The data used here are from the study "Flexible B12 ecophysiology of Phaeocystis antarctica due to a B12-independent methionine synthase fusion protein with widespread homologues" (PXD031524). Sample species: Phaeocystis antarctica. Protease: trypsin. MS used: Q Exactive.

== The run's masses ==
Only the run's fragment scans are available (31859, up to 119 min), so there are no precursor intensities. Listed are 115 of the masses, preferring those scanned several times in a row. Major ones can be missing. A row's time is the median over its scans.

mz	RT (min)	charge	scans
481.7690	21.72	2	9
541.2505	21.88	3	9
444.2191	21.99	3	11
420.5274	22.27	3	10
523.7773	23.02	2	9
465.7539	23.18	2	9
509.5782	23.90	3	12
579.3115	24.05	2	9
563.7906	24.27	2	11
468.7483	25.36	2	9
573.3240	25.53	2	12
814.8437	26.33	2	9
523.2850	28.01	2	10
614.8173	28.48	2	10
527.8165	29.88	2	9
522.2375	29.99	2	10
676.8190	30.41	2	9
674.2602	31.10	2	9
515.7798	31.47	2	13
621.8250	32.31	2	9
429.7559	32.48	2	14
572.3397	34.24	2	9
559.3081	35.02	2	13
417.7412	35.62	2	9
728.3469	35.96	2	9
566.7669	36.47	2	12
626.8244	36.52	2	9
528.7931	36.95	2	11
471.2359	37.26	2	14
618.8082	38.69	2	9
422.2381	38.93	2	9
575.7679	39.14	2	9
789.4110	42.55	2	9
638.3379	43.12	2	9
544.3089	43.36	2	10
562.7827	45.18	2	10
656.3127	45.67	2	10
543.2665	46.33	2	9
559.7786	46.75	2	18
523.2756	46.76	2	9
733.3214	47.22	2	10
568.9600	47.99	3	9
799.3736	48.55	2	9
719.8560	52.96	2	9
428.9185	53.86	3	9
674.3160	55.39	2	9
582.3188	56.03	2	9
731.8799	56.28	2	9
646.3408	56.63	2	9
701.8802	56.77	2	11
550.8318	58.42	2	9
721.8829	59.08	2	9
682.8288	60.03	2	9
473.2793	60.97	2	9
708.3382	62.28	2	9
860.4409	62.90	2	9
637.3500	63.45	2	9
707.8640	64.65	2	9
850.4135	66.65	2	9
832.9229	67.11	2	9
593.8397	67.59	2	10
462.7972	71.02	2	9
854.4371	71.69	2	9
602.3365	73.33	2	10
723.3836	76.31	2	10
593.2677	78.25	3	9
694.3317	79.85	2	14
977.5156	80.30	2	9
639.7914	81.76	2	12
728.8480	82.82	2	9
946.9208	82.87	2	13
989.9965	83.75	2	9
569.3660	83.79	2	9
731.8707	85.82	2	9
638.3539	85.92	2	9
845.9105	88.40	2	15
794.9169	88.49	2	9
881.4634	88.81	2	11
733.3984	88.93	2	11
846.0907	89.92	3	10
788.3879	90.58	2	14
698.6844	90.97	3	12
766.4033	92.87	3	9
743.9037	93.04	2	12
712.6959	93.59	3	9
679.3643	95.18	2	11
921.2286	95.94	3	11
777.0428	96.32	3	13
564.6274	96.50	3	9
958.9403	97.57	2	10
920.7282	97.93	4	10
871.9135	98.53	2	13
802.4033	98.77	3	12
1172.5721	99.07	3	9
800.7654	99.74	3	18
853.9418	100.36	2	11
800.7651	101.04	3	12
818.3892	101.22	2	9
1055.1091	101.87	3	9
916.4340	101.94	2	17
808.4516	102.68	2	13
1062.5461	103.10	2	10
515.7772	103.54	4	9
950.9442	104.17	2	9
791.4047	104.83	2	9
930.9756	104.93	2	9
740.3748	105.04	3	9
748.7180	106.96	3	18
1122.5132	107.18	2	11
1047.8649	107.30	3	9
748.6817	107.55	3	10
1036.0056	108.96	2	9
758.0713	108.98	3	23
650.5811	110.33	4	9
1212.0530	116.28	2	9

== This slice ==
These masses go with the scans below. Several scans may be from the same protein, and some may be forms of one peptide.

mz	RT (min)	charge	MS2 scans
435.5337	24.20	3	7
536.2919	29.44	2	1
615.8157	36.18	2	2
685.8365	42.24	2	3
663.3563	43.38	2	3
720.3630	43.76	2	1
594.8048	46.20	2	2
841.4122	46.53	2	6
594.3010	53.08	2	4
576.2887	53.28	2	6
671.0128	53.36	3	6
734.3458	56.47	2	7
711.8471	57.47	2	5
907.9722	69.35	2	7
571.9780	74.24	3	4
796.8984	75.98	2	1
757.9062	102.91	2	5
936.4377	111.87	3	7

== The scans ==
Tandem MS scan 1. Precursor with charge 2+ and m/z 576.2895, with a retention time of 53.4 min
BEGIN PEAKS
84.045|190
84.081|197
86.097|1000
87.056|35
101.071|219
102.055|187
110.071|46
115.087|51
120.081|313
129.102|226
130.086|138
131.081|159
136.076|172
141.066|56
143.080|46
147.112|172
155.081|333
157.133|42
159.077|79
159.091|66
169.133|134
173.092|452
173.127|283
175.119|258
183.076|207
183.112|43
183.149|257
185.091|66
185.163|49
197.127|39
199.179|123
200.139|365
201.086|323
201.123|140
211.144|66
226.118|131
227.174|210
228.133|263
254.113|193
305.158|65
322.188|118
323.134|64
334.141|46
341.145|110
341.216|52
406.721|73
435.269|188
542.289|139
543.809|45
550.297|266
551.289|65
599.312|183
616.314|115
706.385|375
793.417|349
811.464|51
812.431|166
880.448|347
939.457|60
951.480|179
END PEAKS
Peptide: EAASSGVDIFR
Confidence: 0.99
Alternative assignments: n/a
From: Pyruvate carboxylase (PANT1444_LOCUS3709, A0A7S0HFK9)
Annotated peaks:
BEGIN PEAKS
84.045|190 [immonium E-H2O]
84.081|197 [?]
86.097|1000 [immonium L/I]
87.056|35 [?]
101.071|219 [?]
102.055|187 [a1]
110.071|46 [?]
115.087|51 [int(AA-CO)]
120.081|313 [immonium F]
129.102|226 [?]
130.086|138 [?]
131.081|159 [int(AS-CO)]
136.076|172 [?]
141.066|56 [int(AS-H2O)]
143.080|46 [int(AA)]
147.112|172 [?]
155.081|333 [?]
157.133|42 [?]
159.077|79 [int(AS)]
159.091|66 [?]
169.133|134 [?]
173.092|452 [a2]
173.127|283 [?]
175.119|258 [y1]
183.076|207 [b2-H2O]
183.112|43 [?]
183.149|257 [?]
185.091|66 [?]
185.163|49 [?]
197.127|39 [?]
199.179|123 [?]
200.139|365 [?]
201.086|323 [b2]
201.123|140 [?]
211.144|66 [?]
226.118|131 [?]
227.174|210 [?]
228.133|263 [?]
254.113|193 [b3-H2O]
305.158|65 [y2-NH3]
322.188|118 [y2]
323.134|64 [?]
334.141|46 [?]
341.145|110 [b4-H2O]
341.216|52 [?]
406.721|73 [?]
435.269|188 [y3]
542.289|139 [?]
543.809|45 [?]
550.297|266 [y4]
551.289|65 [?]
599.312|183 [?]
616.314|115 [?]
706.385|375 [y6]
793.417|349 [y7]
811.464|51 [?]
812.431|166 [?]
880.448|347 [y8]
939.457|60 [?]
951.480|179 [y9]
END PEAKS

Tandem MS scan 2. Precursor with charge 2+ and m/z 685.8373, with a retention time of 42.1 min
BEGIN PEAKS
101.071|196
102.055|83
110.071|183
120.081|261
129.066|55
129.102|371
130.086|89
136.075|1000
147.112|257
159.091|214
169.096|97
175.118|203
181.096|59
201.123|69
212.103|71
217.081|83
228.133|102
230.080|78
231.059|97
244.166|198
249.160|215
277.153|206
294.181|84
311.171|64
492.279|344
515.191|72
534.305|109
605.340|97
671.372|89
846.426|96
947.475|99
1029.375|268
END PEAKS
Peptide: IYM[+15.9949]TGPAEPTFK
Confidence: 0.99
Alternative assignments: n/a
From: diaminopimelate epimerase (PANT1444_LOCUS12399, A0A7S0ETS4)
Annotated peaks:
BEGIN PEAKS
101.071|196 [?]
102.055|83 [immonium E]
110.071|183 [?]
120.081|261 [immonium F]
129.066|55 [?]
129.102|371 [y1-H2O]
130.086|89 [y1-NH3]
136.075|1000 [immonium Y]
147.112|257 [y1]
159.091|214 [?]
169.096|97 [int(PA)]
175.118|203 [?]
181.096|59 [?]
201.123|69 [?]
212.103|71 [?]
217.081|83 [?]
228.133|102 [?]
230.080|78 [?]
231.059|97 [?]
244.166|198 [?]
249.160|215 [a2]
277.153|206 [b2]
294.181|84 [y2]
311.171|64 [?]
492.279|344 [y4]
515.191|72 [?]
534.305|109 [?]
605.340|97 [?]
671.372|89 [?]
846.426|96 [y8]
947.475|99 [y9]
1029.375|268 [?]
END PEAKS

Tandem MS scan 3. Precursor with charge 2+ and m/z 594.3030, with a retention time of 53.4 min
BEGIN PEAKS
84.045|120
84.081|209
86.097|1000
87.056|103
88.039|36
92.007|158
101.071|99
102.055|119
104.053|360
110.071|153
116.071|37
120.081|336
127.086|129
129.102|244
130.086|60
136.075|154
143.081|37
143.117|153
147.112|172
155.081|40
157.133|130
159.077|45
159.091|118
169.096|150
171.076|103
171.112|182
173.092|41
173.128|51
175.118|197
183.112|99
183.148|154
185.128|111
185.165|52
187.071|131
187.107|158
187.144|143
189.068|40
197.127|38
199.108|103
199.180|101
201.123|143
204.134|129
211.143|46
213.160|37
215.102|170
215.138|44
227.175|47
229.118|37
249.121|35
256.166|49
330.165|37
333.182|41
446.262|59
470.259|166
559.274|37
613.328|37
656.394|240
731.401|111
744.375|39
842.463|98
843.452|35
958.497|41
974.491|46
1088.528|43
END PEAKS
Peptide: VDMGEPILEGK
Confidence: 0.99
Alternative assignments: n/a
From: diaminopimelate epimerase (PANT1444_LOCUS12399, A0A7S0ETS4)
Annotated peaks:
BEGIN PEAKS
84.045|120 [immonium E-H2O]
84.081|209 [immonium K-NH3]
86.097|1000 [immonium L/I]
87.056|103 [?]
88.039|36 [immonium D]
92.007|158 [?]
101.071|99 [?]
102.055|119 [immonium E]
104.053|360 [immonium M]
110.071|153 [?]
116.071|37 [?]
120.081|336 [?]
127.086|129 [?]
129.102|244 [y1-H2O]
130.086|60 [y1-NH3]
136.075|154 [?]
143.081|37 [?]
143.117|153 [?]
147.112|172 [y1]
155.081|40 [?]
157.133|130 [?]
159.077|45 [?]
159.091|118 [?]
169.096|150 [?]
171.076|103 [?]
171.112|182 [?]
173.092|41 [?]
173.128|51 [?]
175.118|197 [?]
183.112|99 [?]
183.148|154 [?]
185.128|111 [?]
185.165|52 [?]
187.071|131 [?]
187.107|158 [a2]
187.144|143 [?]
189.068|40 [?]
197.127|38 [?]
199.108|103 [?]
199.180|101 [?]
201.123|143 [?]
204.134|129 [y2]
211.143|46 [?]
213.160|37 [?]
215.102|170 [b2]
215.138|44 [?]
227.175|47 [?]
229.118|37 [?]
249.121|35 [?]
256.166|49 [?]
330.165|37 [?]
333.182|41 [y3]
446.262|59 [y4]
470.259|166 [?]
559.274|37 [?]
613.328|37 [?]
656.394|240 [y6]
731.401|111 [?]
744.375|39 [?]
842.463|98 [y8]
843.452|35 [?]
958.497|41 [?]
974.491|46 [?]
1088.528|43 [y10]
END PEAKS

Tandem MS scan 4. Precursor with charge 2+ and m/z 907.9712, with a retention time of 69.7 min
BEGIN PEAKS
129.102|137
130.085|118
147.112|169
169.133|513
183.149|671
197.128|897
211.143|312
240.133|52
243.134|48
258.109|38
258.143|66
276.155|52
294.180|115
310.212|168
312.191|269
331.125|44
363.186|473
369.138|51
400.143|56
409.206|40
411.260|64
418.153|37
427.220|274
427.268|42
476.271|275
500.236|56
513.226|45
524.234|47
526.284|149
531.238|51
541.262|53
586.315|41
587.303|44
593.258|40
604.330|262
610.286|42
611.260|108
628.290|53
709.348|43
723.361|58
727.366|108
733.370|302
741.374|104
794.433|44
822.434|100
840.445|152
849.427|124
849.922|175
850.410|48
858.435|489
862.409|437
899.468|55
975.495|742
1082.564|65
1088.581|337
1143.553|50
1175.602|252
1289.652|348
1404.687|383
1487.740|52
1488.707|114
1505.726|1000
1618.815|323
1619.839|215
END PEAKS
Peptide: no reliable match

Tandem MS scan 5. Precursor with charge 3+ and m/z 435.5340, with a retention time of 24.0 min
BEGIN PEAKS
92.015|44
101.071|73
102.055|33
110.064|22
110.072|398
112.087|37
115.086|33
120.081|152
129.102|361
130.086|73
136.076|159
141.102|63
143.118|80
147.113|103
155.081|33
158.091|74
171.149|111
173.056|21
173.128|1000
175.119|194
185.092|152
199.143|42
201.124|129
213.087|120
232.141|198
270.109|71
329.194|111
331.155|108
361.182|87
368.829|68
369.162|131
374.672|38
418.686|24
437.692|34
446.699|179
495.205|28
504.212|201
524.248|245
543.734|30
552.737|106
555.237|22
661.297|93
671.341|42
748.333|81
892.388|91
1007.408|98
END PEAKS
Peptide: SLPDGSSHYEGR
Confidence: 0.99
Alternative assignments: n/a
From: Pyruvate carboxylase (PANT1444_LOCUS3709, A0A7S0HFK9)
Annotated peaks:
BEGIN PEAKS
92.015|44 [?]
101.071|73 [?]
102.055|33 [immonium E]
110.064|22 [?]
110.072|398 [immonium H]
112.087|37 [immonium R-NH3]
115.086|33 [?]
120.081|152 [?]
129.102|361 [?]
130.086|73 [?]
136.076|159 [immonium Y]
141.102|63 [?]
143.118|80 [?]
147.113|103 [?]
155.081|33 [?]
158.091|74 [y1-NH3]
171.149|111 [?]
173.056|21 [int(DG)]
173.128|1000 [a2]
175.119|194 [y1]
185.092|152 [int(PD-CO)]
199.143|42 [?]
201.124|129 [b2]
213.087|120 [int(PD)]
232.141|198 [y2]
270.109|71 [int(PDG)]
329.194|111 [?]
331.155|108 [y5++]
361.182|87 [y3]
368.829|68 [y10+++]
369.162|131 [?]
374.672|38 [y6++]
418.686|24 [?]
437.692|34 [y8-H2O++]
446.699|179 [y8++]
495.205|28 [y9-H2O++]
504.212|201 [y9++]
524.248|245 [y4]
543.734|30 [y10-H2O++]
552.737|106 [y10++]
555.237|22 [?]
661.297|93 [y5]
671.341|42 [?]
748.333|81 [y6]
892.388|91 [y8]
1007.408|98 [y9]
END PEAKS

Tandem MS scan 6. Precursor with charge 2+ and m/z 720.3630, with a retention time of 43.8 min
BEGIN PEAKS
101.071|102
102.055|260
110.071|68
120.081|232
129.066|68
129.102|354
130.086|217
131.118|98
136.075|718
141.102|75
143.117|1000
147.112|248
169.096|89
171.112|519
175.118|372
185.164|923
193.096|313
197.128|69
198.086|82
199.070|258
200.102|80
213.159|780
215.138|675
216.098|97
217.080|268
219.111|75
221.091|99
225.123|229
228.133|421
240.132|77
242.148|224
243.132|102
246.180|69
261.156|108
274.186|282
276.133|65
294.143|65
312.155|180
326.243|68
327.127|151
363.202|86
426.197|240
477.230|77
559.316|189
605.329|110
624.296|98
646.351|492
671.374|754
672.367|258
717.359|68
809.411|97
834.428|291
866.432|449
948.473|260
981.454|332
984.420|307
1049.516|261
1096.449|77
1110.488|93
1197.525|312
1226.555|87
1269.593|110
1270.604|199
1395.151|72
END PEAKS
Peptide: AVGYTNYPDNVVK
Confidence: 0.99
Alternative assignments: n/a
From: Pyruvate carboxylase (PANT1444_LOCUS3709, A0A7S0HFK9)
Annotated peaks:
BEGIN PEAKS
101.071|102 [?]
102.055|260 [?]
110.071|68 [?]
120.081|232 [?]
129.066|68 [?]
129.102|354 [y1-H2O]
130.086|217 [y1-NH3]
131.118|98 [?]
136.075|718 [immonium Y]
141.102|75 [?]
143.117|1000 [a2]
147.112|248 [y1]
169.096|89 [?]
171.112|519 [b2]
175.118|372 [?]
185.164|923 [?]
193.096|313 [?]
197.128|69 [?]
198.086|82 [?]
199.070|258 [?]
200.102|80 [?]
213.159|780 [?]
215.138|675 [?]
216.098|97 [?]
217.080|268 [?]
219.111|75 [?]
221.091|99 [?]
225.123|229 [?]
228.133|421 [b3]
240.132|77 [?]
242.148|224 [?]
243.132|102 [?]
246.180|69 [y2]
261.156|108 [?]
274.186|282 [?]
276.133|65 [?]
294.143|65 [?]
312.155|180 [?]
326.243|68 [?]
327.127|151 [int(PDN)]
363.202|86 [?]
426.197|240 [int(PDNV)]
477.230|77 [?]
559.316|189 [?]
605.329|110 [?]
624.296|98 [?]
646.351|492 [?]
671.374|754 [y6]
672.367|258 [?]
717.359|68 [?]
809.411|97 [?]
834.428|291 [y7]
866.432|449 [?]
948.473|260 [y8]
981.454|332 [?]
984.420|307 [?]
1049.516|261 [y9]
1096.449|77 [?]
1110.488|93 [?]
1197.525|312 [?]
1226.555|87 [?]
1269.593|110 [y11]
1270.604|199 [?]
1395.151|72 [?]
END PEAKS

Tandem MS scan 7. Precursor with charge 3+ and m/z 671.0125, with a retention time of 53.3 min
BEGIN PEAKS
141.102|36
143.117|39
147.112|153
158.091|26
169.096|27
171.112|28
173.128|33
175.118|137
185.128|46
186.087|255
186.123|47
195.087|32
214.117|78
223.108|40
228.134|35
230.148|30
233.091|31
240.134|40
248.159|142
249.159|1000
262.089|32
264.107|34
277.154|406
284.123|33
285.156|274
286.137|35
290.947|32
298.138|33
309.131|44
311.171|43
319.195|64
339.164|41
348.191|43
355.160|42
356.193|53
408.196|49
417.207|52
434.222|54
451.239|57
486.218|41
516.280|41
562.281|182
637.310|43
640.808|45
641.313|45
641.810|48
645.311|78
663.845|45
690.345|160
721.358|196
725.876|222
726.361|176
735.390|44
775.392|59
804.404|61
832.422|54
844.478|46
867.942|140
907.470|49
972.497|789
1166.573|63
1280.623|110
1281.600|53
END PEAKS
Peptide: YLANVAVNGHPAELGADATK
Confidence: 0.99
Alternative assignments: n/a
From: Pyruvate carboxylase (PANT1444_LOCUS3709, A0A7S0HFK9)
Annotated peaks:
BEGIN PEAKS
141.102|36 [int(PA-CO)]
143.117|39 [int(VA-CO)]
147.112|153 [y1]
158.091|26 [int(AN-CO)]
169.096|27 [int(PA)]
171.112|28 [int(VA)]
173.128|33 [?]
175.118|137 [?]
185.128|46 [int(LA)]
186.087|255 [int(AN)]
186.123|47 [int(NV-CO)]
195.087|32 [int(GH)]
214.117|78 [int(NV)]
223.108|40 [?]
228.134|35 [?]
230.148|30 [y2-H2O]
233.091|31 [?]
240.134|40 [?]
248.159|142 [y2]
249.159|1000 [a2]
262.089|32 [?]
264.107|34 [?]
277.154|406 [b2]
284.123|33 [?]
285.156|274 [int(ANV)]
286.137|35 [?]
290.947|32 [?]
298.138|33 [int(PAE)]
309.131|44 [int(NGH)]
311.171|43 [?]
319.195|64 [y3]
339.164|41 [?]
348.191|43 [b3]
355.160|42 [?]
356.193|53 [int(ANVA)]
408.196|49 [int(VNGH)]
417.207|52 [?]
434.222|54 [y4]
451.239|57 [?]
486.218|41 [?]
516.280|41 [?]
562.281|182 [y6]
637.310|43 [?]
640.808|45 [y13++]
641.313|45 [y13++ 13C]
641.810|48 [y13++ 13C2]
645.311|78 [?]
663.845|45 [?]
690.345|160 [y14++]
721.358|196 [?]
725.876|222 [?]
726.361|176 [?]
735.390|44 [?]
775.392|59 [y16++]
804.404|61 [y8]
832.422|54 [y17++]
844.478|46 [?]
867.942|140 [y18++]
907.470|49 [?]
972.497|789 [y10]
1166.573|63 [y12]
1280.623|110 [y13]
1281.600|53 [?]
END PEAKS

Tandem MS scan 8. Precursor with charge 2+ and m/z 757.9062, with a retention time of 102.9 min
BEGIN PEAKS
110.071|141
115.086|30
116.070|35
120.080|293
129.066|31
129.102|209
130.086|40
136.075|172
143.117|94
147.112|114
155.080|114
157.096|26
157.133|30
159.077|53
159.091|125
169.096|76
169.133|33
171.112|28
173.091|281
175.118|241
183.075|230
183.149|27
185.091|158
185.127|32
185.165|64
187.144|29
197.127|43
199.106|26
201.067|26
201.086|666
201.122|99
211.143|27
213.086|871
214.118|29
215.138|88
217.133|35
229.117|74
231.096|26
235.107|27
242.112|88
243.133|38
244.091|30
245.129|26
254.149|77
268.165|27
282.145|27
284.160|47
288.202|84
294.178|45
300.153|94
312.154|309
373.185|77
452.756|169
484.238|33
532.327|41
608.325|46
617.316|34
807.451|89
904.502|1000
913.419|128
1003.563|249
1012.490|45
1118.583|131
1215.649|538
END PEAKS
Peptide: EAVPDVPFQMLLR
Confidence: 0.99
Alternative assignments: n/a
From: Pyruvate carboxylase (PANT1444_LOCUS3709, A0A7S0HFK9)
Annotated peaks:
BEGIN PEAKS
110.071|141 [?]
115.086|30 [?]
116.070|35 [?]
120.080|293 [immonium F]
129.066|31 [?]
129.102|209 [?]
130.086|40 [?]
136.075|172 [?]
143.117|94 [int(AV-CO)]
147.112|114 [?]
155.080|114 [?]
157.096|26 [?]
157.133|30 [?]
159.077|53 [?]
159.091|125 [?]
169.096|76 [?]
169.133|33 [int(VP-CO)]
171.112|28 [int(AV)]
173.091|281 [a2]
175.118|241 [y1]
183.075|230 [b2-H2O]
183.149|27 [?]
185.091|158 [int(PD-CO)]
185.127|32 [?]
185.165|64 [?]
187.144|29 [?]
197.127|43 [int(VP)]
199.106|26 [?]
201.067|26 [?]
201.086|666 [b2]
201.122|99 [?]
211.143|27 [?]
213.086|871 [int(PD)]
214.118|29 [?]
215.138|88 [?]
217.133|35 [int(PF-CO)]
229.117|74 [?]
231.096|26 [?]
235.107|27 [?]
242.112|88 [?]
243.133|38 [?]
244.091|30 [?]
245.129|26 [int(PF)]
254.149|77 [?]
268.165|27 [int(AVP)]
282.145|27 [b3-H2O]
284.160|47 [?]
288.202|84 [y2]
294.178|45 [?]
300.153|94 [b3]
312.154|309 [int(VPD)]
373.185|77 [int(PFQ)]
452.756|169 [y7++]
484.238|33 [?]
532.327|41 [y4]
608.325|46 [y10++]
617.316|34 [?]
807.451|89 [y6]
904.502|1000 [y7]
913.419|128 [?]
1003.563|249 [y8]
1012.490|45 [?]
1118.583|131 [y9]
1215.649|538 [y10]
END PEAKS

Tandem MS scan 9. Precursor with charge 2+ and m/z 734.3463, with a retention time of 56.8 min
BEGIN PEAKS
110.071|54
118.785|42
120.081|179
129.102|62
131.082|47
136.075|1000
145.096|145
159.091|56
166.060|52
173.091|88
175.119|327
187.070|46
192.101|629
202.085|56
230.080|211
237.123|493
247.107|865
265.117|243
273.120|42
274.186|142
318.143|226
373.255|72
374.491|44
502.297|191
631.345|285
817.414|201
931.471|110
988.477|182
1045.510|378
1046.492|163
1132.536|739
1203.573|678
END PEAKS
Peptide: YTASGGNWEEVVR
Confidence: 0.99
Alternative assignments: n/a
From: Pyruvate carboxylase (PANT1444_LOCUS3709, A0A7S0HFK9)
Annotated peaks:
BEGIN PEAKS
110.071|54 [?]
118.785|42 [?]
120.081|179 [?]
129.102|62 [?]
131.082|47 [?]
136.075|1000 [immonium Y]
145.096|145 [int(TA-CO)]
159.091|56 [immonium W]
166.060|52 [?]
173.091|88 [int(TA)]
175.119|327 [y1]
187.070|46 [?]
192.101|629 [?]
202.085|56 [?]
230.080|211 [?]
237.123|493 [a2]
247.107|865 [b2-H2O]
265.117|243 [b2]
273.120|42 [int(ASGG)]
274.186|142 [y2]
318.143|226 [b3-H2O]
373.255|72 [y3]
374.491|44 [?]
502.297|191 [y4]
631.345|285 [y5]
817.414|201 [y6]
931.471|110 [?]
988.477|182 [y8]
1045.510|378 [y9]
1046.492|163 [?]
1132.536|739 [y10]
1203.573|678 [y11]
END PEAKS

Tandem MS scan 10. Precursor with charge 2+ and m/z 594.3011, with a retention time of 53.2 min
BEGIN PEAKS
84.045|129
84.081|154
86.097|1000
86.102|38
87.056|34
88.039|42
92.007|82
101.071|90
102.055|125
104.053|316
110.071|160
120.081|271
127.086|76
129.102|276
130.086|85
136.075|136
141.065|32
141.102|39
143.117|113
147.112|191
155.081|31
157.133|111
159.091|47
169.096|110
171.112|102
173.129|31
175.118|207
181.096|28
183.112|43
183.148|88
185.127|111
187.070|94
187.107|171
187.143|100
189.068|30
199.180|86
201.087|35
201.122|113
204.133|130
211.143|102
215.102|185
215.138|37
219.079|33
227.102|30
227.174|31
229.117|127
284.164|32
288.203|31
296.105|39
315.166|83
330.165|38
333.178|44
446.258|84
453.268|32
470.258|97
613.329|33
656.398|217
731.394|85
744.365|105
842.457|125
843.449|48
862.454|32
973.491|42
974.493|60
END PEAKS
The same precursor as scan 3 and at about the same time. The peaks in common include that scan's b2, y1, y2, y3, y4, y6 and y8.
Peptide: VDMGEPILEGK
Confidence: 0.99
Alternative assignments: n/a
From: diaminopimelate epimerase (PANT1444_LOCUS12399, A0A7S0ETS4)
Annotated peaks:
BEGIN PEAKS
84.045|129 [immonium E-H2O]
84.081|154 [immonium K-NH3]
86.097|1000 [immonium L/I]
86.102|38 [?]
87.056|34 [?]
88.039|42 [immonium D]
92.007|82 [?]
101.071|90 [?]
102.055|125 [immonium E]
104.053|316 [immonium M]
110.071|160 [?]
120.081|271 [?]
127.086|76 [?]
129.102|276 [y1-H2O]
130.086|85 [y1-NH3]
136.075|136 [?]
141.065|32 [?]
141.102|39 [?]
143.117|113 [?]
147.112|191 [y1]
155.081|31 [?]
157.133|111 [?]
159.091|47 [?]
169.096|110 [?]
171.112|102 [?]
173.129|31 [?]
175.118|207 [?]
181.096|28 [?]
183.112|43 [?]
183.148|88 [?]
185.127|111 [?]
187.070|94 [?]
187.107|171 [a2]
187.143|100 [?]
189.068|30 [?]
199.180|86 [?]
201.087|35 [?]
201.122|113 [?]
204.133|130 [y2]
211.143|102 [?]
215.102|185 [b2]
215.138|37 [?]
219.079|33 [?]
227.102|30 [?]
227.174|31 [?]
229.117|127 [?]
284.164|32 [?]
288.203|31 [?]
296.105|39 [?]
315.166|83 [y3-H2O]
330.165|38 [?]
333.178|44 [y3]
446.258|84 [y4]
453.268|32 [int(EPIL)]
470.258|97 [?]
613.329|33 [?]
656.398|217 [y6]
731.394|85 [?]
744.365|105 [?]
842.457|125 [y8]
843.449|48 [?]
862.454|32 [?]
973.491|42 [y9]
974.493|60 [?]
END PEAKS

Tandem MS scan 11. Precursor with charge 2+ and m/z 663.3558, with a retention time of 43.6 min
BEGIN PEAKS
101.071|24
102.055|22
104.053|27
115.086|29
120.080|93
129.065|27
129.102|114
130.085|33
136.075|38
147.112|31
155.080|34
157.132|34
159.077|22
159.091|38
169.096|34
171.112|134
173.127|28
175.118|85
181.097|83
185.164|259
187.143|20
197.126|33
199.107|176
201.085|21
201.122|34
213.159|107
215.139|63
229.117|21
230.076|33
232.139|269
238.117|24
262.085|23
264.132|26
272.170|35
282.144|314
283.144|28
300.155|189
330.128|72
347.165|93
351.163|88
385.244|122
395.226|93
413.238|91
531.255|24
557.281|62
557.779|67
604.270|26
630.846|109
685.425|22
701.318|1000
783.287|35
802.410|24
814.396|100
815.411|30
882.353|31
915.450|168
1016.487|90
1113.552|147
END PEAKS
Peptide: LVPTTLPAADDGR
Confidence: 0.99
Alternative assignments: n/a
From: diaminopimelate epimerase (PANT1444_LOCUS12399, A0A7S0ETS4)
Annotated peaks:
BEGIN PEAKS
101.071|24 [?]
102.055|22 [?]
104.053|27 [?]
115.086|29 [?]
120.080|93 [?]
129.065|27 [?]
129.102|114 [?]
130.085|33 [?]
136.075|38 [?]
147.112|31 [?]
155.080|34 [?]
157.132|34 [?]
159.077|22 [?]
159.091|38 [?]
169.096|34 [int(PA)]
171.112|134 [int(PT-CO)]
173.127|28 [?]
175.118|85 [y1]
181.097|83 [int(PT-H2O)]
185.164|259 [a2]
187.143|20 [int(TL-CO)]
197.126|33 [int(VP)]
199.107|176 [int(PT)]
201.085|21 [?]
201.122|34 [?]
213.159|107 [b2]
215.139|63 [int(TL)]
229.117|21 [?]
230.076|33 [?]
232.139|269 [y2]
238.117|24 [?]
262.085|23 [?]
264.132|26 [?]
272.170|35 [?]
282.144|314 [int(PTT-H2O)]
283.144|28 [?]
300.155|189 [int(PTT)]
330.128|72 [?]
347.165|93 [y3]
351.163|88 [y7++]
385.244|122 [?]
395.226|93 [?]
413.238|91 [int(PTTL)]
531.255|24 [?]
557.281|62 [y11++]
557.779|67 [y11++ 13C]
604.270|26 [y6]
630.846|109 [?]
685.425|22 [?]
701.318|1000 [y7]
783.287|35 [?]
802.410|24 [?]
814.396|100 [y8]
815.411|30 [?]
882.353|31 [?]
915.450|168 [y9]
1016.487|90 [y10]
1113.552|147 [y11]
END PEAKS

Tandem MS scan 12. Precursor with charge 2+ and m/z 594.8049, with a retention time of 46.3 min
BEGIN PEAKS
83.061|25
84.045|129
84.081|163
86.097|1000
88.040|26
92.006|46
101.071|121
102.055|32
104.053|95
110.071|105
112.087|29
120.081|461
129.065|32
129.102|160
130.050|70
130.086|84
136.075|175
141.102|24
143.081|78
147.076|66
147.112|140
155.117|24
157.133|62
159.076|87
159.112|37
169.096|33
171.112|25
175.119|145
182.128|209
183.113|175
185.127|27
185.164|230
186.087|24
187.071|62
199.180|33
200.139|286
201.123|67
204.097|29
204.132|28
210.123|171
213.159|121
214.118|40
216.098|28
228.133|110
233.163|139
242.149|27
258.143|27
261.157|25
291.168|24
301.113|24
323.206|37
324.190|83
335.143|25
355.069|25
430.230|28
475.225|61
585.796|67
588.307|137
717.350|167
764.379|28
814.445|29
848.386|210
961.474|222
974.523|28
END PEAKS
Peptide: QVIMELNGER
Confidence: 0.99
Alternative assignments: n/a
From: Pyruvate carboxylase (PANT1444_LOCUS3709, A0A7S0HFK9)
Annotated peaks:
BEGIN PEAKS
83.061|25 [?]
84.045|129 [immonium E-H2O]
84.081|163 [?]
86.097|1000 [immonium L/I]
88.040|26 [?]
92.006|46 [?]
101.071|121 [a1]
102.055|32 [immonium E]
104.053|95 [immonium M]
110.071|105 [?]
112.087|29 [immonium R-NH3]
120.081|461 [?]
129.065|32 [?]
129.102|160 [?]
130.050|70 [?]
130.086|84 [?]
136.075|175 [?]
141.102|24 [?]
143.081|78 [?]
147.076|66 [?]
147.112|140 [?]
155.117|24 [?]
157.133|62 [?]
159.076|87 [int(GE-CO)]
159.112|37 [?]
169.096|33 [?]
171.112|25 [?]
175.119|145 [y1]
182.128|209 [?]
183.113|175 [?]
185.127|27 [?]
185.164|230 [int(VI-CO)]
186.087|24 [?]
187.071|62 [int(GE)]
199.180|33 [?]
200.139|286 [a2]
201.123|67 [?]
204.097|29 [?]
204.132|28 [?]
210.123|171 [b2-H2O]
213.159|121 [int(VI)]
214.118|40 [?]
216.098|28 [?]
228.133|110 [b2]
233.163|139 [?]
242.149|27 [?]
258.143|27 [?]
261.157|25 [?]
291.168|24 [?]
301.113|24 [int(NGE)]
323.206|37 [b3-H2O]
324.190|83 [b3-NH3]
335.143|25 [?]
355.069|25 [?]
430.230|28 [?]
475.225|61 [y4]
585.796|67 [prec-H2O++]
588.307|137 [y5]
717.350|167 [y6]
764.379|28 [?]
814.445|29 [?]
848.386|210 [y7]
961.474|222 [y8]
974.523|28 [?]
END PEAKS

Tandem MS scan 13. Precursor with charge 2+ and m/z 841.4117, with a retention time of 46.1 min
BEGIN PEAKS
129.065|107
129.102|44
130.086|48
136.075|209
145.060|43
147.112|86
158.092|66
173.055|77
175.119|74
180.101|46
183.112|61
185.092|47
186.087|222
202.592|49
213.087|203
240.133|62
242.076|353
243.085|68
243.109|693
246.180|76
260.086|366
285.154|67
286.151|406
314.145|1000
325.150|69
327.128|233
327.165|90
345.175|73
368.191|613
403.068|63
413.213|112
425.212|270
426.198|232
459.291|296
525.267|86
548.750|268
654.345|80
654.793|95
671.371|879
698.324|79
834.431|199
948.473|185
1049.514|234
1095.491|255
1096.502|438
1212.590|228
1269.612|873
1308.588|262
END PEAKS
Relative to scan 6, this peptide measures about 242.10 Da heavier. Recurring here: scan 6's y1, y2, y6, y7, y8, y9 and y11. Shifted by that mass: that scan's b2 to 413.21 (b5 here).
Peptide: GANAVGYTNYPDNVVK
Confidence: 0.99
Alternative assignments: n/a
From: Pyruvate carboxylase (PANT1444_LOCUS3709, A0A7S0HFK9)
Annotated peaks:
BEGIN PEAKS
129.065|107 [b2]
129.102|44 [y1-H2O]
130.086|48 [y1-NH3]
136.075|209 [immonium Y]
145.060|43 [?]
147.112|86 [y1]
158.092|66 [int(AN-CO)]
173.055|77 [?]
175.119|74 [?]
180.101|46 [?]
183.112|61 [?]
185.092|47 [int(PD-CO)]
186.087|222 [int(AN)]
202.592|49 [?]
213.087|203 [int(PD)]
240.133|62 [?]
242.076|353 [?]
243.085|68 [?]
243.109|693 [b3]
246.180|76 [y2]
260.086|366 [?]
285.154|67 [int(NAV)]
286.151|406 [a4]
314.145|1000 [b4]
325.150|69 [?]
327.128|233 [int(PDN)]
327.165|90 [?]
345.175|73 [?]
368.191|613 [?]
403.068|63 [?]
413.213|112 [b5]
425.212|270 [?]
426.198|232 [int(PDNV)]
459.291|296 [y4]
525.267|86 [y9++]
548.750|268 [?]
654.345|80 [y6-NH3]
654.793|95 [?]
671.371|879 [y6]
698.324|79 [?]
834.431|199 [y7]
948.473|185 [y8]
1049.514|234 [y9]
1095.491|255 [?]
1096.502|438 [?]
1212.590|228 [y10]
1269.612|873 [y11]
1308.588|262 [?]
END PEAKS

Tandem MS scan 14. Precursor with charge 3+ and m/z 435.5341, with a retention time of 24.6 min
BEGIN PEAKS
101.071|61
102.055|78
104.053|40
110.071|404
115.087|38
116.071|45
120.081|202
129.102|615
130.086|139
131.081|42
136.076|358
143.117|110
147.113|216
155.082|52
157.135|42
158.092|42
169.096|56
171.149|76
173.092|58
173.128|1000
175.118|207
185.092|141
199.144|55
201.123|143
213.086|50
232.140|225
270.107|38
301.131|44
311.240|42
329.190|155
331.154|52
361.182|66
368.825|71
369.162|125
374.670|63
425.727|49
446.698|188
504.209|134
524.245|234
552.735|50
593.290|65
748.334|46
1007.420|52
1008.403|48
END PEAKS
Same precursor as scan 5. The peaks in common include that scan's y5++, y6, y6++, y8++, y9, y9++, y10++ and y10+++.
Peptide: SLPDGSSHYEGR
Confidence: 0.99
Alternative assignments: n/a
From: Pyruvate carboxylase (PANT1444_LOCUS3709, A0A7S0HFK9)
Annotated peaks:
BEGIN PEAKS
101.071|61 [?]
102.055|78 [immonium E]
104.053|40 [?]
110.071|404 [immonium H]
115.087|38 [?]
116.071|45 [?]
120.081|202 [?]
129.102|615 [?]
130.086|139 [?]
131.081|42 [?]
136.076|358 [immonium Y]
143.117|110 [?]
147.113|216 [?]
155.082|52 [?]
157.135|42 [?]
158.092|42 [y1-NH3]
169.096|56 [?]
171.149|76 [?]
173.092|58 [?]
173.128|1000 [a2]
175.118|207 [y1]
185.092|141 [int(PD-CO)]
199.144|55 [?]
201.123|143 [b2]
213.086|50 [int(PD)]
232.140|225 [y2]
270.107|38 [int(PDG)]
301.131|44 [int(HY)]
311.240|42 [?]
329.190|155 [?]
331.154|52 [y5++]
361.182|66 [y3]
368.825|71 [y10+++]
369.162|125 [?]
374.670|63 [y6++]
425.727|49 [?]
446.698|188 [y8++]
504.209|134 [y9++]
524.245|234 [y4]
552.735|50 [y10++]
593.290|65 [?]
748.334|46 [y6]
1007.420|52 [y9]
1008.403|48 [?]
END PEAKS

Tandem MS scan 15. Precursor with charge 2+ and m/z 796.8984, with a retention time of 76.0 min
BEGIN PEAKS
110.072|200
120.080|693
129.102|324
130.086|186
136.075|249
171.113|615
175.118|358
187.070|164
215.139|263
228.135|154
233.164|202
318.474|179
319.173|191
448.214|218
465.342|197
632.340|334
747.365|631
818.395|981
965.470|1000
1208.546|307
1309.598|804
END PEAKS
Peptide: VAITDQFADLAEGSR
Confidence: 0.99
Alternative assignments: n/a
From: Pyruvate carboxylase (PANT1444_LOCUS3709, A0A7S0HFK9)
Annotated peaks:
BEGIN PEAKS
110.072|200 [?]
120.080|693 [immonium F]
129.102|324 [?]
130.086|186 [?]
136.075|249 [?]
171.113|615 [b2]
175.118|358 [y1]
187.070|164 [int(AD)]
215.139|263 [int(IT)]
228.135|154 [?]
233.164|202 [?]
318.474|179 [?]
319.173|191 [y3]
448.214|218 [y4]
465.342|197 [?]
632.340|334 [y6]
747.365|631 [y7]
818.395|981 [y8]
965.470|1000 [y9]
1208.546|307 [y11]
1309.598|804 [y12]
END PEAKS

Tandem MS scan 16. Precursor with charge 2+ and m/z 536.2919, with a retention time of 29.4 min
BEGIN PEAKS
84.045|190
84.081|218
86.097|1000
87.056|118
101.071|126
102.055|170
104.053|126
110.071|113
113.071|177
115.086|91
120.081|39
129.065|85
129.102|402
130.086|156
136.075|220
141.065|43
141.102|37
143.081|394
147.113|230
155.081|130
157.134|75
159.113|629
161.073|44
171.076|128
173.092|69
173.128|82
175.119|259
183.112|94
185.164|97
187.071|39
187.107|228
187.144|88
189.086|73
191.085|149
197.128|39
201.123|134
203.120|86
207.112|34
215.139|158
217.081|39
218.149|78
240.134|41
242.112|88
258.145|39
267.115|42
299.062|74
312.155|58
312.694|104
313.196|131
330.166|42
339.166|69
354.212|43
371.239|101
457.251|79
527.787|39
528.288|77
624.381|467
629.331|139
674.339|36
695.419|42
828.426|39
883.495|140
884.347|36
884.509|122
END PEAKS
Peptide: LSELTAPQGR
Confidence: 0.99
Alternative assignments: n/a
From: Uncharacterized protein (PANT1444_LOCUS20711, A0A7S0I4X0)
Annotated peaks:
BEGIN PEAKS
84.045|190 [immonium E-H2O]
84.081|218 [?]
86.097|1000 [immonium L/I]
87.056|118 [?]
101.071|126 [immonium Q]
102.055|170 [immonium E]
104.053|126 [?]
110.071|113 [?]
113.071|177 [?]
115.086|91 [?]
120.081|39 [?]
129.065|85 [?]
129.102|402 [?]
130.086|156 [?]
136.075|220 [?]
141.065|43 [?]
141.102|37 [?]
143.081|394 [?]
147.113|230 [?]
155.081|130 [?]
157.134|75 [?]
159.113|629 [?]
161.073|44 [?]
171.076|128 [?]
173.092|69 [?]
173.128|82 [a2]
175.119|259 [y1]
183.112|94 [b2-H2O]
185.164|97 [?]
187.071|39 [?]
187.107|228 [?]
187.144|88 [?]
189.086|73 [?]
191.085|149 [?]
197.128|39 [?]
201.123|134 [b2]
203.120|86 [?]
207.112|34 [?]
215.139|158 [?]
217.081|39 [?]
218.149|78 [?]
240.134|41 [?]
242.112|88 [?]
258.145|39 [?]
267.115|42 [?]
299.062|74 [?]
312.155|58 [b3-H2O]
312.694|104 [?]
313.196|131 [?]
330.166|42 [b3]
339.166|69 [?]
354.212|43 [?]
371.239|101 [?]
457.251|79 [y4]
527.787|39 [?]
528.288|77 [y5]
624.381|467 [?]
629.331|139 [y6]
674.339|36 [?]
695.419|42 [?]
828.426|39 [?]
883.495|140 [?]
884.347|36 [?]
884.509|122 [?]
END PEAKS

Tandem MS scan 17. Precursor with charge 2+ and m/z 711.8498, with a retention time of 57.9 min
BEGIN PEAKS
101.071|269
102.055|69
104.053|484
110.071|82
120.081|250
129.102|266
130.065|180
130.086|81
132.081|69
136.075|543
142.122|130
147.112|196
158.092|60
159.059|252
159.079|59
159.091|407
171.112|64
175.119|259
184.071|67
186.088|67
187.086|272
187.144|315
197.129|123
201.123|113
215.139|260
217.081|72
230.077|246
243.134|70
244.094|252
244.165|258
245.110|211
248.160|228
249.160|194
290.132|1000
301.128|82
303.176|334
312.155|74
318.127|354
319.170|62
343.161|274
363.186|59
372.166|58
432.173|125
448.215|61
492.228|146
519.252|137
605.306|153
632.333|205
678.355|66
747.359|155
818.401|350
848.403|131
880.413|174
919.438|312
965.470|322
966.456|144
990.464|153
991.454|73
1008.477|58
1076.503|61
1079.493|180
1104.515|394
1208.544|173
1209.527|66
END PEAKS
Relative to scan 15, the neutral mass is about 170.10 Da lighter. Recurring here: that scan's y1, y3, y4, y6, y7, y8, y9 and y11.
Peptide: ITDQFADLAEGSR
Confidence: 0.99
Alternative assignments: n/a
From: Pyruvate carboxylase (PANT1444_LOCUS3709, A0A7S0HFK9)
Annotated peaks:
BEGIN PEAKS
101.071|269 [immonium Q]
102.055|69 [immonium E]
104.053|484 [?]
110.071|82 [?]
120.081|250 [immonium F]
129.102|266 [?]
130.065|180 [?]
130.086|81 [?]
132.081|69 [?]
136.075|543 [?]
142.122|130 [?]
147.112|196 [?]
158.092|60 [y1-NH3]
159.059|252 [?]
159.079|59 [?]
159.091|407 [?]
171.112|64 [?]
175.119|259 [y1]
184.071|67 [?]
186.088|67 [?]
187.086|272 [?]
187.144|315 [a2]
197.129|123 [b2-H2O]
201.123|113 [?]
215.139|260 [b2]
217.081|72 [?]
230.077|246 [?]
243.134|70 [?]
244.094|252 [?]
244.165|258 [?]
245.110|211 [?]
248.160|228 [?]
249.160|194 [?]
290.132|1000 [?]
301.128|82 [?]
303.176|334 [?]
312.155|74 [b3-H2O]
318.127|354 [?]
319.170|62 [y3]
343.161|274 [?]
363.186|59 [?]
372.166|58 [?]
432.173|125 [?]
448.215|61 [y4]
492.228|146 [?]
519.252|137 [y5]
605.306|153 [?]
632.333|205 [y6]
678.355|66 [?]
747.359|155 [y7]
818.401|350 [y8]
848.403|131 [?]
880.413|174 [?]
919.438|312 [?]
965.470|322 [y9]
966.456|144 [?]
990.464|153 [?]
991.454|73 [?]
1008.477|58 [?]
1076.503|61 [y10-NH3]
1079.493|180 [?]
1104.515|394 [b10]
1208.544|173 [y11]
1209.527|66 [?]
END PEAKS

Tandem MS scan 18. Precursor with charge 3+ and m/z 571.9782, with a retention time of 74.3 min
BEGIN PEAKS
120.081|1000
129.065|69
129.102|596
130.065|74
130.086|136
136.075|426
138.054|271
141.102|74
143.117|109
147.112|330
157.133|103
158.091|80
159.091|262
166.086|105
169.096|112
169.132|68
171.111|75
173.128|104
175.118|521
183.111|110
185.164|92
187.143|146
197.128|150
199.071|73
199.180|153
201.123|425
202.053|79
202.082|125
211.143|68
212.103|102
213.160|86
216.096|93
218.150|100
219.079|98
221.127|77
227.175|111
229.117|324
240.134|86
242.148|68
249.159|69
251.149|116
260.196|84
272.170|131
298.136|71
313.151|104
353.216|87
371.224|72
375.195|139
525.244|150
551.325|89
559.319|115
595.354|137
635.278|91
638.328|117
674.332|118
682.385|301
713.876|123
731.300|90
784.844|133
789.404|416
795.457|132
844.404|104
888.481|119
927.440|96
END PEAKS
Peptide: TNTEFVQVLSPTHLK
Confidence: 0.90
Alternative assignments: n/a
From: diaminopimelate epimerase (PANT1444_LOCUS12399, A0A7S0ETS4)
Annotated peaks:
BEGIN PEAKS
120.081|1000 [immonium F]
129.065|69 [?]
129.102|596 [y1-H2O]
130.065|74 [?]
130.086|136 [y1-NH3]
136.075|426 [?]
138.054|271 [?]
141.102|74 [?]
143.117|109 [?]
147.112|330 [y1]
157.133|103 [?]
158.091|80 [?]
159.091|262 [?]
166.086|105 [?]
169.096|112 [?]
169.132|68 [?]
171.111|75 [?]
173.128|104 [?]
175.118|521 [?]
183.111|110 [?]
185.164|92 [?]
187.143|146 [?]
197.128|150 [?]
199.071|73 [b2-NH3]
199.180|153 [?]
201.123|425 [?]
202.053|79 [?]
202.082|125 [?]
211.143|68 [?]
212.103|102 [?]
213.160|86 [?]
216.096|93 [b2]
218.150|100 [?]
219.079|98 [?]
221.127|77 [?]
227.175|111 [?]
229.117|324 [?]
240.134|86 [?]
242.148|68 [?]
249.159|69 [?]
251.149|116 [?]
260.196|84 [y2]
272.170|131 [?]
298.136|71 [?]
313.151|104 [?]
353.216|87 [?]
371.224|72 [?]
375.195|139 [?]
525.244|150 [?]
551.325|89 [?]
559.319|115 [?]
595.354|137 [y5]
635.278|91 [?]
638.328|117 [?]
674.332|118 [?]
682.385|301 [y6]
713.876|123 [?]
731.300|90 [?]
784.844|133 [?]
789.404|416 [?]
795.457|132 [?]
844.404|104 [?]
888.481|119 [?]
927.440|96 [?]
END PEAKS

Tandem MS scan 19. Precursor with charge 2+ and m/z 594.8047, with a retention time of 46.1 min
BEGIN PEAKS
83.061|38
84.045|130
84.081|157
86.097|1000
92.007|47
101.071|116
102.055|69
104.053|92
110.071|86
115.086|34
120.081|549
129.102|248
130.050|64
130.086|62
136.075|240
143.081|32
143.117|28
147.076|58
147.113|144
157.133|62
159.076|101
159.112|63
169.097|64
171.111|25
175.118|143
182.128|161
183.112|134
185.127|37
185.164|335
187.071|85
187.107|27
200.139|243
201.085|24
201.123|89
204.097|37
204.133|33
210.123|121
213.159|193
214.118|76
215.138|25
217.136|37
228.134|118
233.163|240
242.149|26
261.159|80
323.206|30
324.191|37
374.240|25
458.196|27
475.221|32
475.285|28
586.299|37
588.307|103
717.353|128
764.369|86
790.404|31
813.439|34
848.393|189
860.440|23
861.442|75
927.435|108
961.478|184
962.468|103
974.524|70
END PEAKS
Same precursor as scan 12 and at about the same time. The peaks in common include scan 12's b2, y1, y4, y5, y6, y7 and y8.
Peptide: QVIMELNGER
Confidence: 0.99
Alternative assignments: n/a
From: Pyruvate carboxylase (PANT1444_LOCUS3709, A0A7S0HFK9)
Annotated peaks:
BEGIN PEAKS
83.061|38 [?]
84.045|130 [immonium E-H2O]
84.081|157 [?]
86.097|1000 [immonium L/I]
92.007|47 [?]
101.071|116 [a1]
102.055|69 [immonium E]
104.053|92 [immonium M]
110.071|86 [?]
115.086|34 [?]
120.081|549 [?]
129.102|248 [?]
130.050|64 [?]
130.086|62 [?]
136.075|240 [?]
143.081|32 [?]
143.117|28 [?]
147.076|58 [?]
147.113|144 [?]
157.133|62 [?]
159.076|101 [?]
159.112|63 [?]
169.097|64 [?]
171.111|25 [?]
175.118|143 [y1]
182.128|161 [?]
183.112|134 [?]
185.127|37 [?]
185.164|335 [?]
187.071|85 [?]
187.107|27 [?]
200.139|243 [a2]
201.085|24 [?]
201.123|89 [?]
204.097|37 [?]
204.133|33 [?]
210.123|121 [b2-H2O]
213.159|193 [?]
214.118|76 [?]
215.138|25 [?]
217.136|37 [?]
228.134|118 [b2]
233.163|240 [?]
242.149|26 [?]
261.159|80 [?]
323.206|30 [b3-H2O]
324.191|37 [b3-NH3]
374.240|25 [?]
458.196|27 [y4-NH3]
475.221|32 [y4]
475.285|28 [?]
586.299|37 [prec-NH3++]
588.307|103 [y5]
717.353|128 [y6]
764.369|86 [?]
790.404|31 [?]
813.439|34 [?]
848.393|189 [y7]
860.440|23 [?]
861.442|75 [?]
927.435|108 [?]
961.478|184 [y8]
962.468|103 [?]
974.524|70 [?]
END PEAKS

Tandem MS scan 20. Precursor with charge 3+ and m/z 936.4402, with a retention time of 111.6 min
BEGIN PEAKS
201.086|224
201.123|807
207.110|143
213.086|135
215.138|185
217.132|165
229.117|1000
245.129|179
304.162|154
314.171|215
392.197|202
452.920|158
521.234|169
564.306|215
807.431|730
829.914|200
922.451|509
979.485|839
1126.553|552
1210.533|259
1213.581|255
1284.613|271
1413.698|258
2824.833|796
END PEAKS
Peptide: DLVPFFESATSEAEASFGDGSVFIER
Confidence: 0.90
Alternative assignments: n/a
From: Pyruvate carboxylase (PANT1444_LOCUS3709, A0A7S0HFK9)
Annotated peaks:
BEGIN PEAKS
201.086|224 [int(EA)]
201.123|807 [a2]
207.110|143 [?]
213.086|135 [?]
215.138|185 [?]
217.132|165 [int(PF-CO)]
229.117|1000 [b2]
245.129|179 [int(PF)]
304.162|154 [y2]
314.171|215 [?]
392.197|202 [int(PFF)]
452.920|158 [?]
521.234|169 [int(PFFE)]
564.306|215 [y4]
807.431|730 [y7]
829.914|200 [?]
922.451|509 [y8]
979.485|839 [y9]
1126.553|552 [y10]
1210.533|259 [?]
1213.581|255 [y11]
1284.613|271 [y12]
1413.698|258 [?]
2824.833|796 [?]
END PEAKS

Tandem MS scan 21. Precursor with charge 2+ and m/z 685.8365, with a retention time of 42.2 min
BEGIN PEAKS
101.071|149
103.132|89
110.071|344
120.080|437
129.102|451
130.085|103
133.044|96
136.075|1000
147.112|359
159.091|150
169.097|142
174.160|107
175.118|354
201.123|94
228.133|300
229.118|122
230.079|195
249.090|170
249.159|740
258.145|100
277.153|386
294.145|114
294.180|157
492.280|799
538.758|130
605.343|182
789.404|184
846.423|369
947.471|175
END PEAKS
Same precursor as scan 2 and at about the same time. The peaks in common include that scan's b2, y1, y2, y4, y8 and y9.
Peptide: IYM[+15.9949]TGPAEPTFK
Confidence: 0.99
Alternative assignments: n/a
From: diaminopimelate epimerase (PANT1444_LOCUS12399, A0A7S0ETS4)
Annotated peaks:
BEGIN PEAKS
101.071|149 [?]
103.132|89 [?]
110.071|344 [?]
120.080|437 [immonium F]
129.102|451 [y1-H2O]
130.085|103 [y1-NH3]
133.044|96 [?]
136.075|1000 [immonium Y]
147.112|359 [y1]
159.091|150 [?]
169.097|142 [int(PA)]
174.160|107 [?]
175.118|354 [?]
201.123|94 [?]
228.133|300 [?]
229.118|122 [?]
230.079|195 [?]
249.090|170 [int(M[+15.9949]T)]
249.159|740 [a2]
258.145|100 [?]
277.153|386 [b2]
294.145|114 [?]
294.180|157 [y2]
492.280|799 [y4]
538.758|130 [y10-H2O++]
605.343|182 [?]
789.404|184 [y7]
846.423|369 [y8]
947.471|175 [y9]
END PEAKS

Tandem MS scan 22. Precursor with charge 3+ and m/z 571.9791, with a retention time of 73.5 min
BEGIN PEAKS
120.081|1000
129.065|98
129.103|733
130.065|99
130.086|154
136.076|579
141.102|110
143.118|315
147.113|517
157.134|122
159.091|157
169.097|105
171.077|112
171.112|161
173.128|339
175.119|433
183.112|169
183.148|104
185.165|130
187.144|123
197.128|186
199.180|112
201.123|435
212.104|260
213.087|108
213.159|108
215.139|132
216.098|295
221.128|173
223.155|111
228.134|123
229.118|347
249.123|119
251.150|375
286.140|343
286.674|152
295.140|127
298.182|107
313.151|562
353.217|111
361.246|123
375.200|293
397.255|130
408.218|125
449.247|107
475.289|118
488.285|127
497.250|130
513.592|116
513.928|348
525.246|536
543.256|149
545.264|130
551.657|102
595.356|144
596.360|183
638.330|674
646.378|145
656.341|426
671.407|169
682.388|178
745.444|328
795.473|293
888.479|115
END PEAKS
The same precursor as scan 18. Shared peaks include scan 18's b2, y1, y5 and y6.
Peptide: TNTEFVQVLSPTHLK
Confidence: 0.90
Alternative assignments: n/a
From: diaminopimelate epimerase (PANT1444_LOCUS12399, A0A7S0ETS4)
Annotated peaks:
BEGIN PEAKS
120.081|1000 [immonium F]
129.065|98 [?]
129.103|733 [y1-H2O]
130.065|99 [?]
130.086|154 [y1-NH3]
136.076|579 [?]
141.102|110 [?]
143.118|315 [?]
147.113|517 [y1]
157.134|122 [?]
159.091|157 [?]
169.097|105 [?]
171.077|112 [?]
171.112|161 [?]
173.128|339 [?]
175.119|433 [?]
183.112|169 [?]
183.148|104 [?]
185.165|130 [?]
187.144|123 [?]
197.128|186 [?]
199.180|112 [?]
201.123|435 [?]
212.104|260 [?]
213.087|108 [?]
213.159|108 [?]
215.139|132 [?]
216.098|295 [b2]
221.128|173 [?]
223.155|111 [?]
228.134|123 [?]
229.118|347 [?]
249.123|119 [?]
251.150|375 [?]
286.140|343 [?]
286.674|152 [?]
295.140|127 [?]
298.182|107 [y5++]
313.151|562 [?]
353.217|111 [?]
361.246|123 [?]
375.200|293 [?]
397.255|130 [y3]
408.218|125 [?]
449.247|107 [?]
475.289|118 [?]
488.285|127 [?]
497.250|130 [?]
513.592|116 [?]
513.928|348 [?]
525.246|536 [?]
543.256|149 [?]
545.264|130 [?]
551.657|102 [?]
595.356|144 [y5]
596.360|183 [?]
638.330|674 [?]
646.378|145 [?]
656.341|426 [?]
671.407|169 [?]
682.388|178 [y6]
745.444|328 [?]
795.473|293 [y7]
888.479|115 [?]
END PEAKS

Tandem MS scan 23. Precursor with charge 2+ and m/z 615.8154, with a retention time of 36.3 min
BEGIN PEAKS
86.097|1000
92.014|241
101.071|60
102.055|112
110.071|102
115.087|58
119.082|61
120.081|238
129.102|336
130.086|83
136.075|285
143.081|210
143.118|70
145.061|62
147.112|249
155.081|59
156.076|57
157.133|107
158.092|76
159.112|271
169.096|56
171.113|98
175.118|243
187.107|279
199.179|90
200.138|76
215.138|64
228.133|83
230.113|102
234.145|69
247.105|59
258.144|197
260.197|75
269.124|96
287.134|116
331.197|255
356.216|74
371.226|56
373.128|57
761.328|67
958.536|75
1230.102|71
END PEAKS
Peptide: SVALVDAEDPSK
Confidence: 0.99
Alternative assignments: n/a
From: Uncharacterized protein (PANT1444_LOCUS3929, A0A7S0E774)
Annotated peaks:
BEGIN PEAKS
86.097|1000 [immonium L/I]
92.014|241 [?]
101.071|60 [?]
102.055|112 [immonium E]
110.071|102 [?]
115.087|58 [?]
119.082|61 [?]
120.081|238 [?]
129.102|336 [y1-H2O]
130.086|83 [y1-NH3]
136.075|285 [?]
143.081|210 [?]
143.118|70 [int(VA-CO)]
145.061|62 [?]
147.112|249 [y1]
155.081|59 [?]
156.076|57 [?]
157.133|107 [?]
158.092|76 [?]
159.112|271 [a2]
169.096|56 [b2-H2O]
171.113|98 [int(VA)]
175.118|243 [?]
187.107|279 [b2]
199.179|90 [?]
200.138|76 [?]
215.138|64 [?]
228.133|83 [?]
230.113|102 [?]
234.145|69 [y2]
247.105|59 [?]
258.144|197 [b3]
260.197|75 [?]
269.124|96 [?]
287.134|116 [?]
331.197|255 [y3]
356.216|74 [?]
371.226|56 [b4]
373.128|57 [?]
761.328|67 [y7]
958.536|75 [?]
1230.102|71 [?]
END PEAKS

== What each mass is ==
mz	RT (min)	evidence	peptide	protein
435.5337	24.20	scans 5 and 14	SLPDGSSHYEGR	Pyruvate carboxylase (A0A7S0HFK9)
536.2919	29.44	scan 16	LSELTAPQGR	Uncharacterized protein (A0A7S0I4X0)
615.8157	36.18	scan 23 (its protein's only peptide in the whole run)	SVALVDAEDPSK	Uncharacterized protein (A0A7S0E774) (rests on one peptide)
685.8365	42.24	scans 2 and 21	IYM[+15.9949]TGPAEPTFK	diaminopimelate epimerase (A0A7S0ETS4)
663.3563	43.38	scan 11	LVPTTLPAADDGR	diaminopimelate epimerase (A0A7S0ETS4)
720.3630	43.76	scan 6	AVGYTNYPDNVVK	Pyruvate carboxylase (A0A7S0HFK9)
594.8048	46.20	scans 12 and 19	QVIMELNGER	Pyruvate carboxylase (A0A7S0HFK9)
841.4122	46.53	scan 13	GANAVGYTNYPDNVVK	Pyruvate carboxylase (A0A7S0HFK9)
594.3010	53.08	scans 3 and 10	VDMGEPILEGK	diaminopimelate epimerase (A0A7S0ETS4)
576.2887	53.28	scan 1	EAASSGVDIFR	Pyruvate carboxylase (A0A7S0HFK9)
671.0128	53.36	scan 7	YLANVAVNGHPAELGADATK	Pyruvate carboxylase (A0A7S0HFK9)
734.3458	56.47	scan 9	YTASGGNWEEVVR	Pyruvate carboxylase (A0A7S0HFK9)
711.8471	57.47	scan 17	ITDQFADLAEGSR	Pyruvate carboxylase (A0A7S0HFK9)
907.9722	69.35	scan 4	unknown	-
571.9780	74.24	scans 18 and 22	TNTEFVQVLSPTHLK	diaminopimelate epimerase (A0A7S0ETS4)
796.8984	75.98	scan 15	VAITDQFADLAEGSR	Pyruvate carboxylase (A0A7S0HFK9)
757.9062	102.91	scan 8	EAVPDVPFQMLLR	Pyruvate carboxylase (A0A7S0HFK9)
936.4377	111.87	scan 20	DLVPFFESATSEAEASFGDGSVFIER	Pyruvate carboxylase (A0A7S0HFK9)

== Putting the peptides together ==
- Scans 1, 5, 6, 7, 8, 9, 12, 13, 14, 15, 17, 19 and 20: 11 peptides of Pyruvate carboxylase (PANT1444_LOCUS3709, A0A7S0HFK9). These scans cover residues 211-236, 427-439, 515-534, 654-682, 687-697, 992-1003, 1101-1110 and 1113-1127 of its 1209 residues.
- Scans 2, 3, 10, 11, 18, 21 and 22: 4 peptides of diaminopimelate epimerase (PANT1444_LOCUS12399, A0A7S0ETS4). These scans cover residues 140-163, 217-231 and 286-297 of its 303 residues.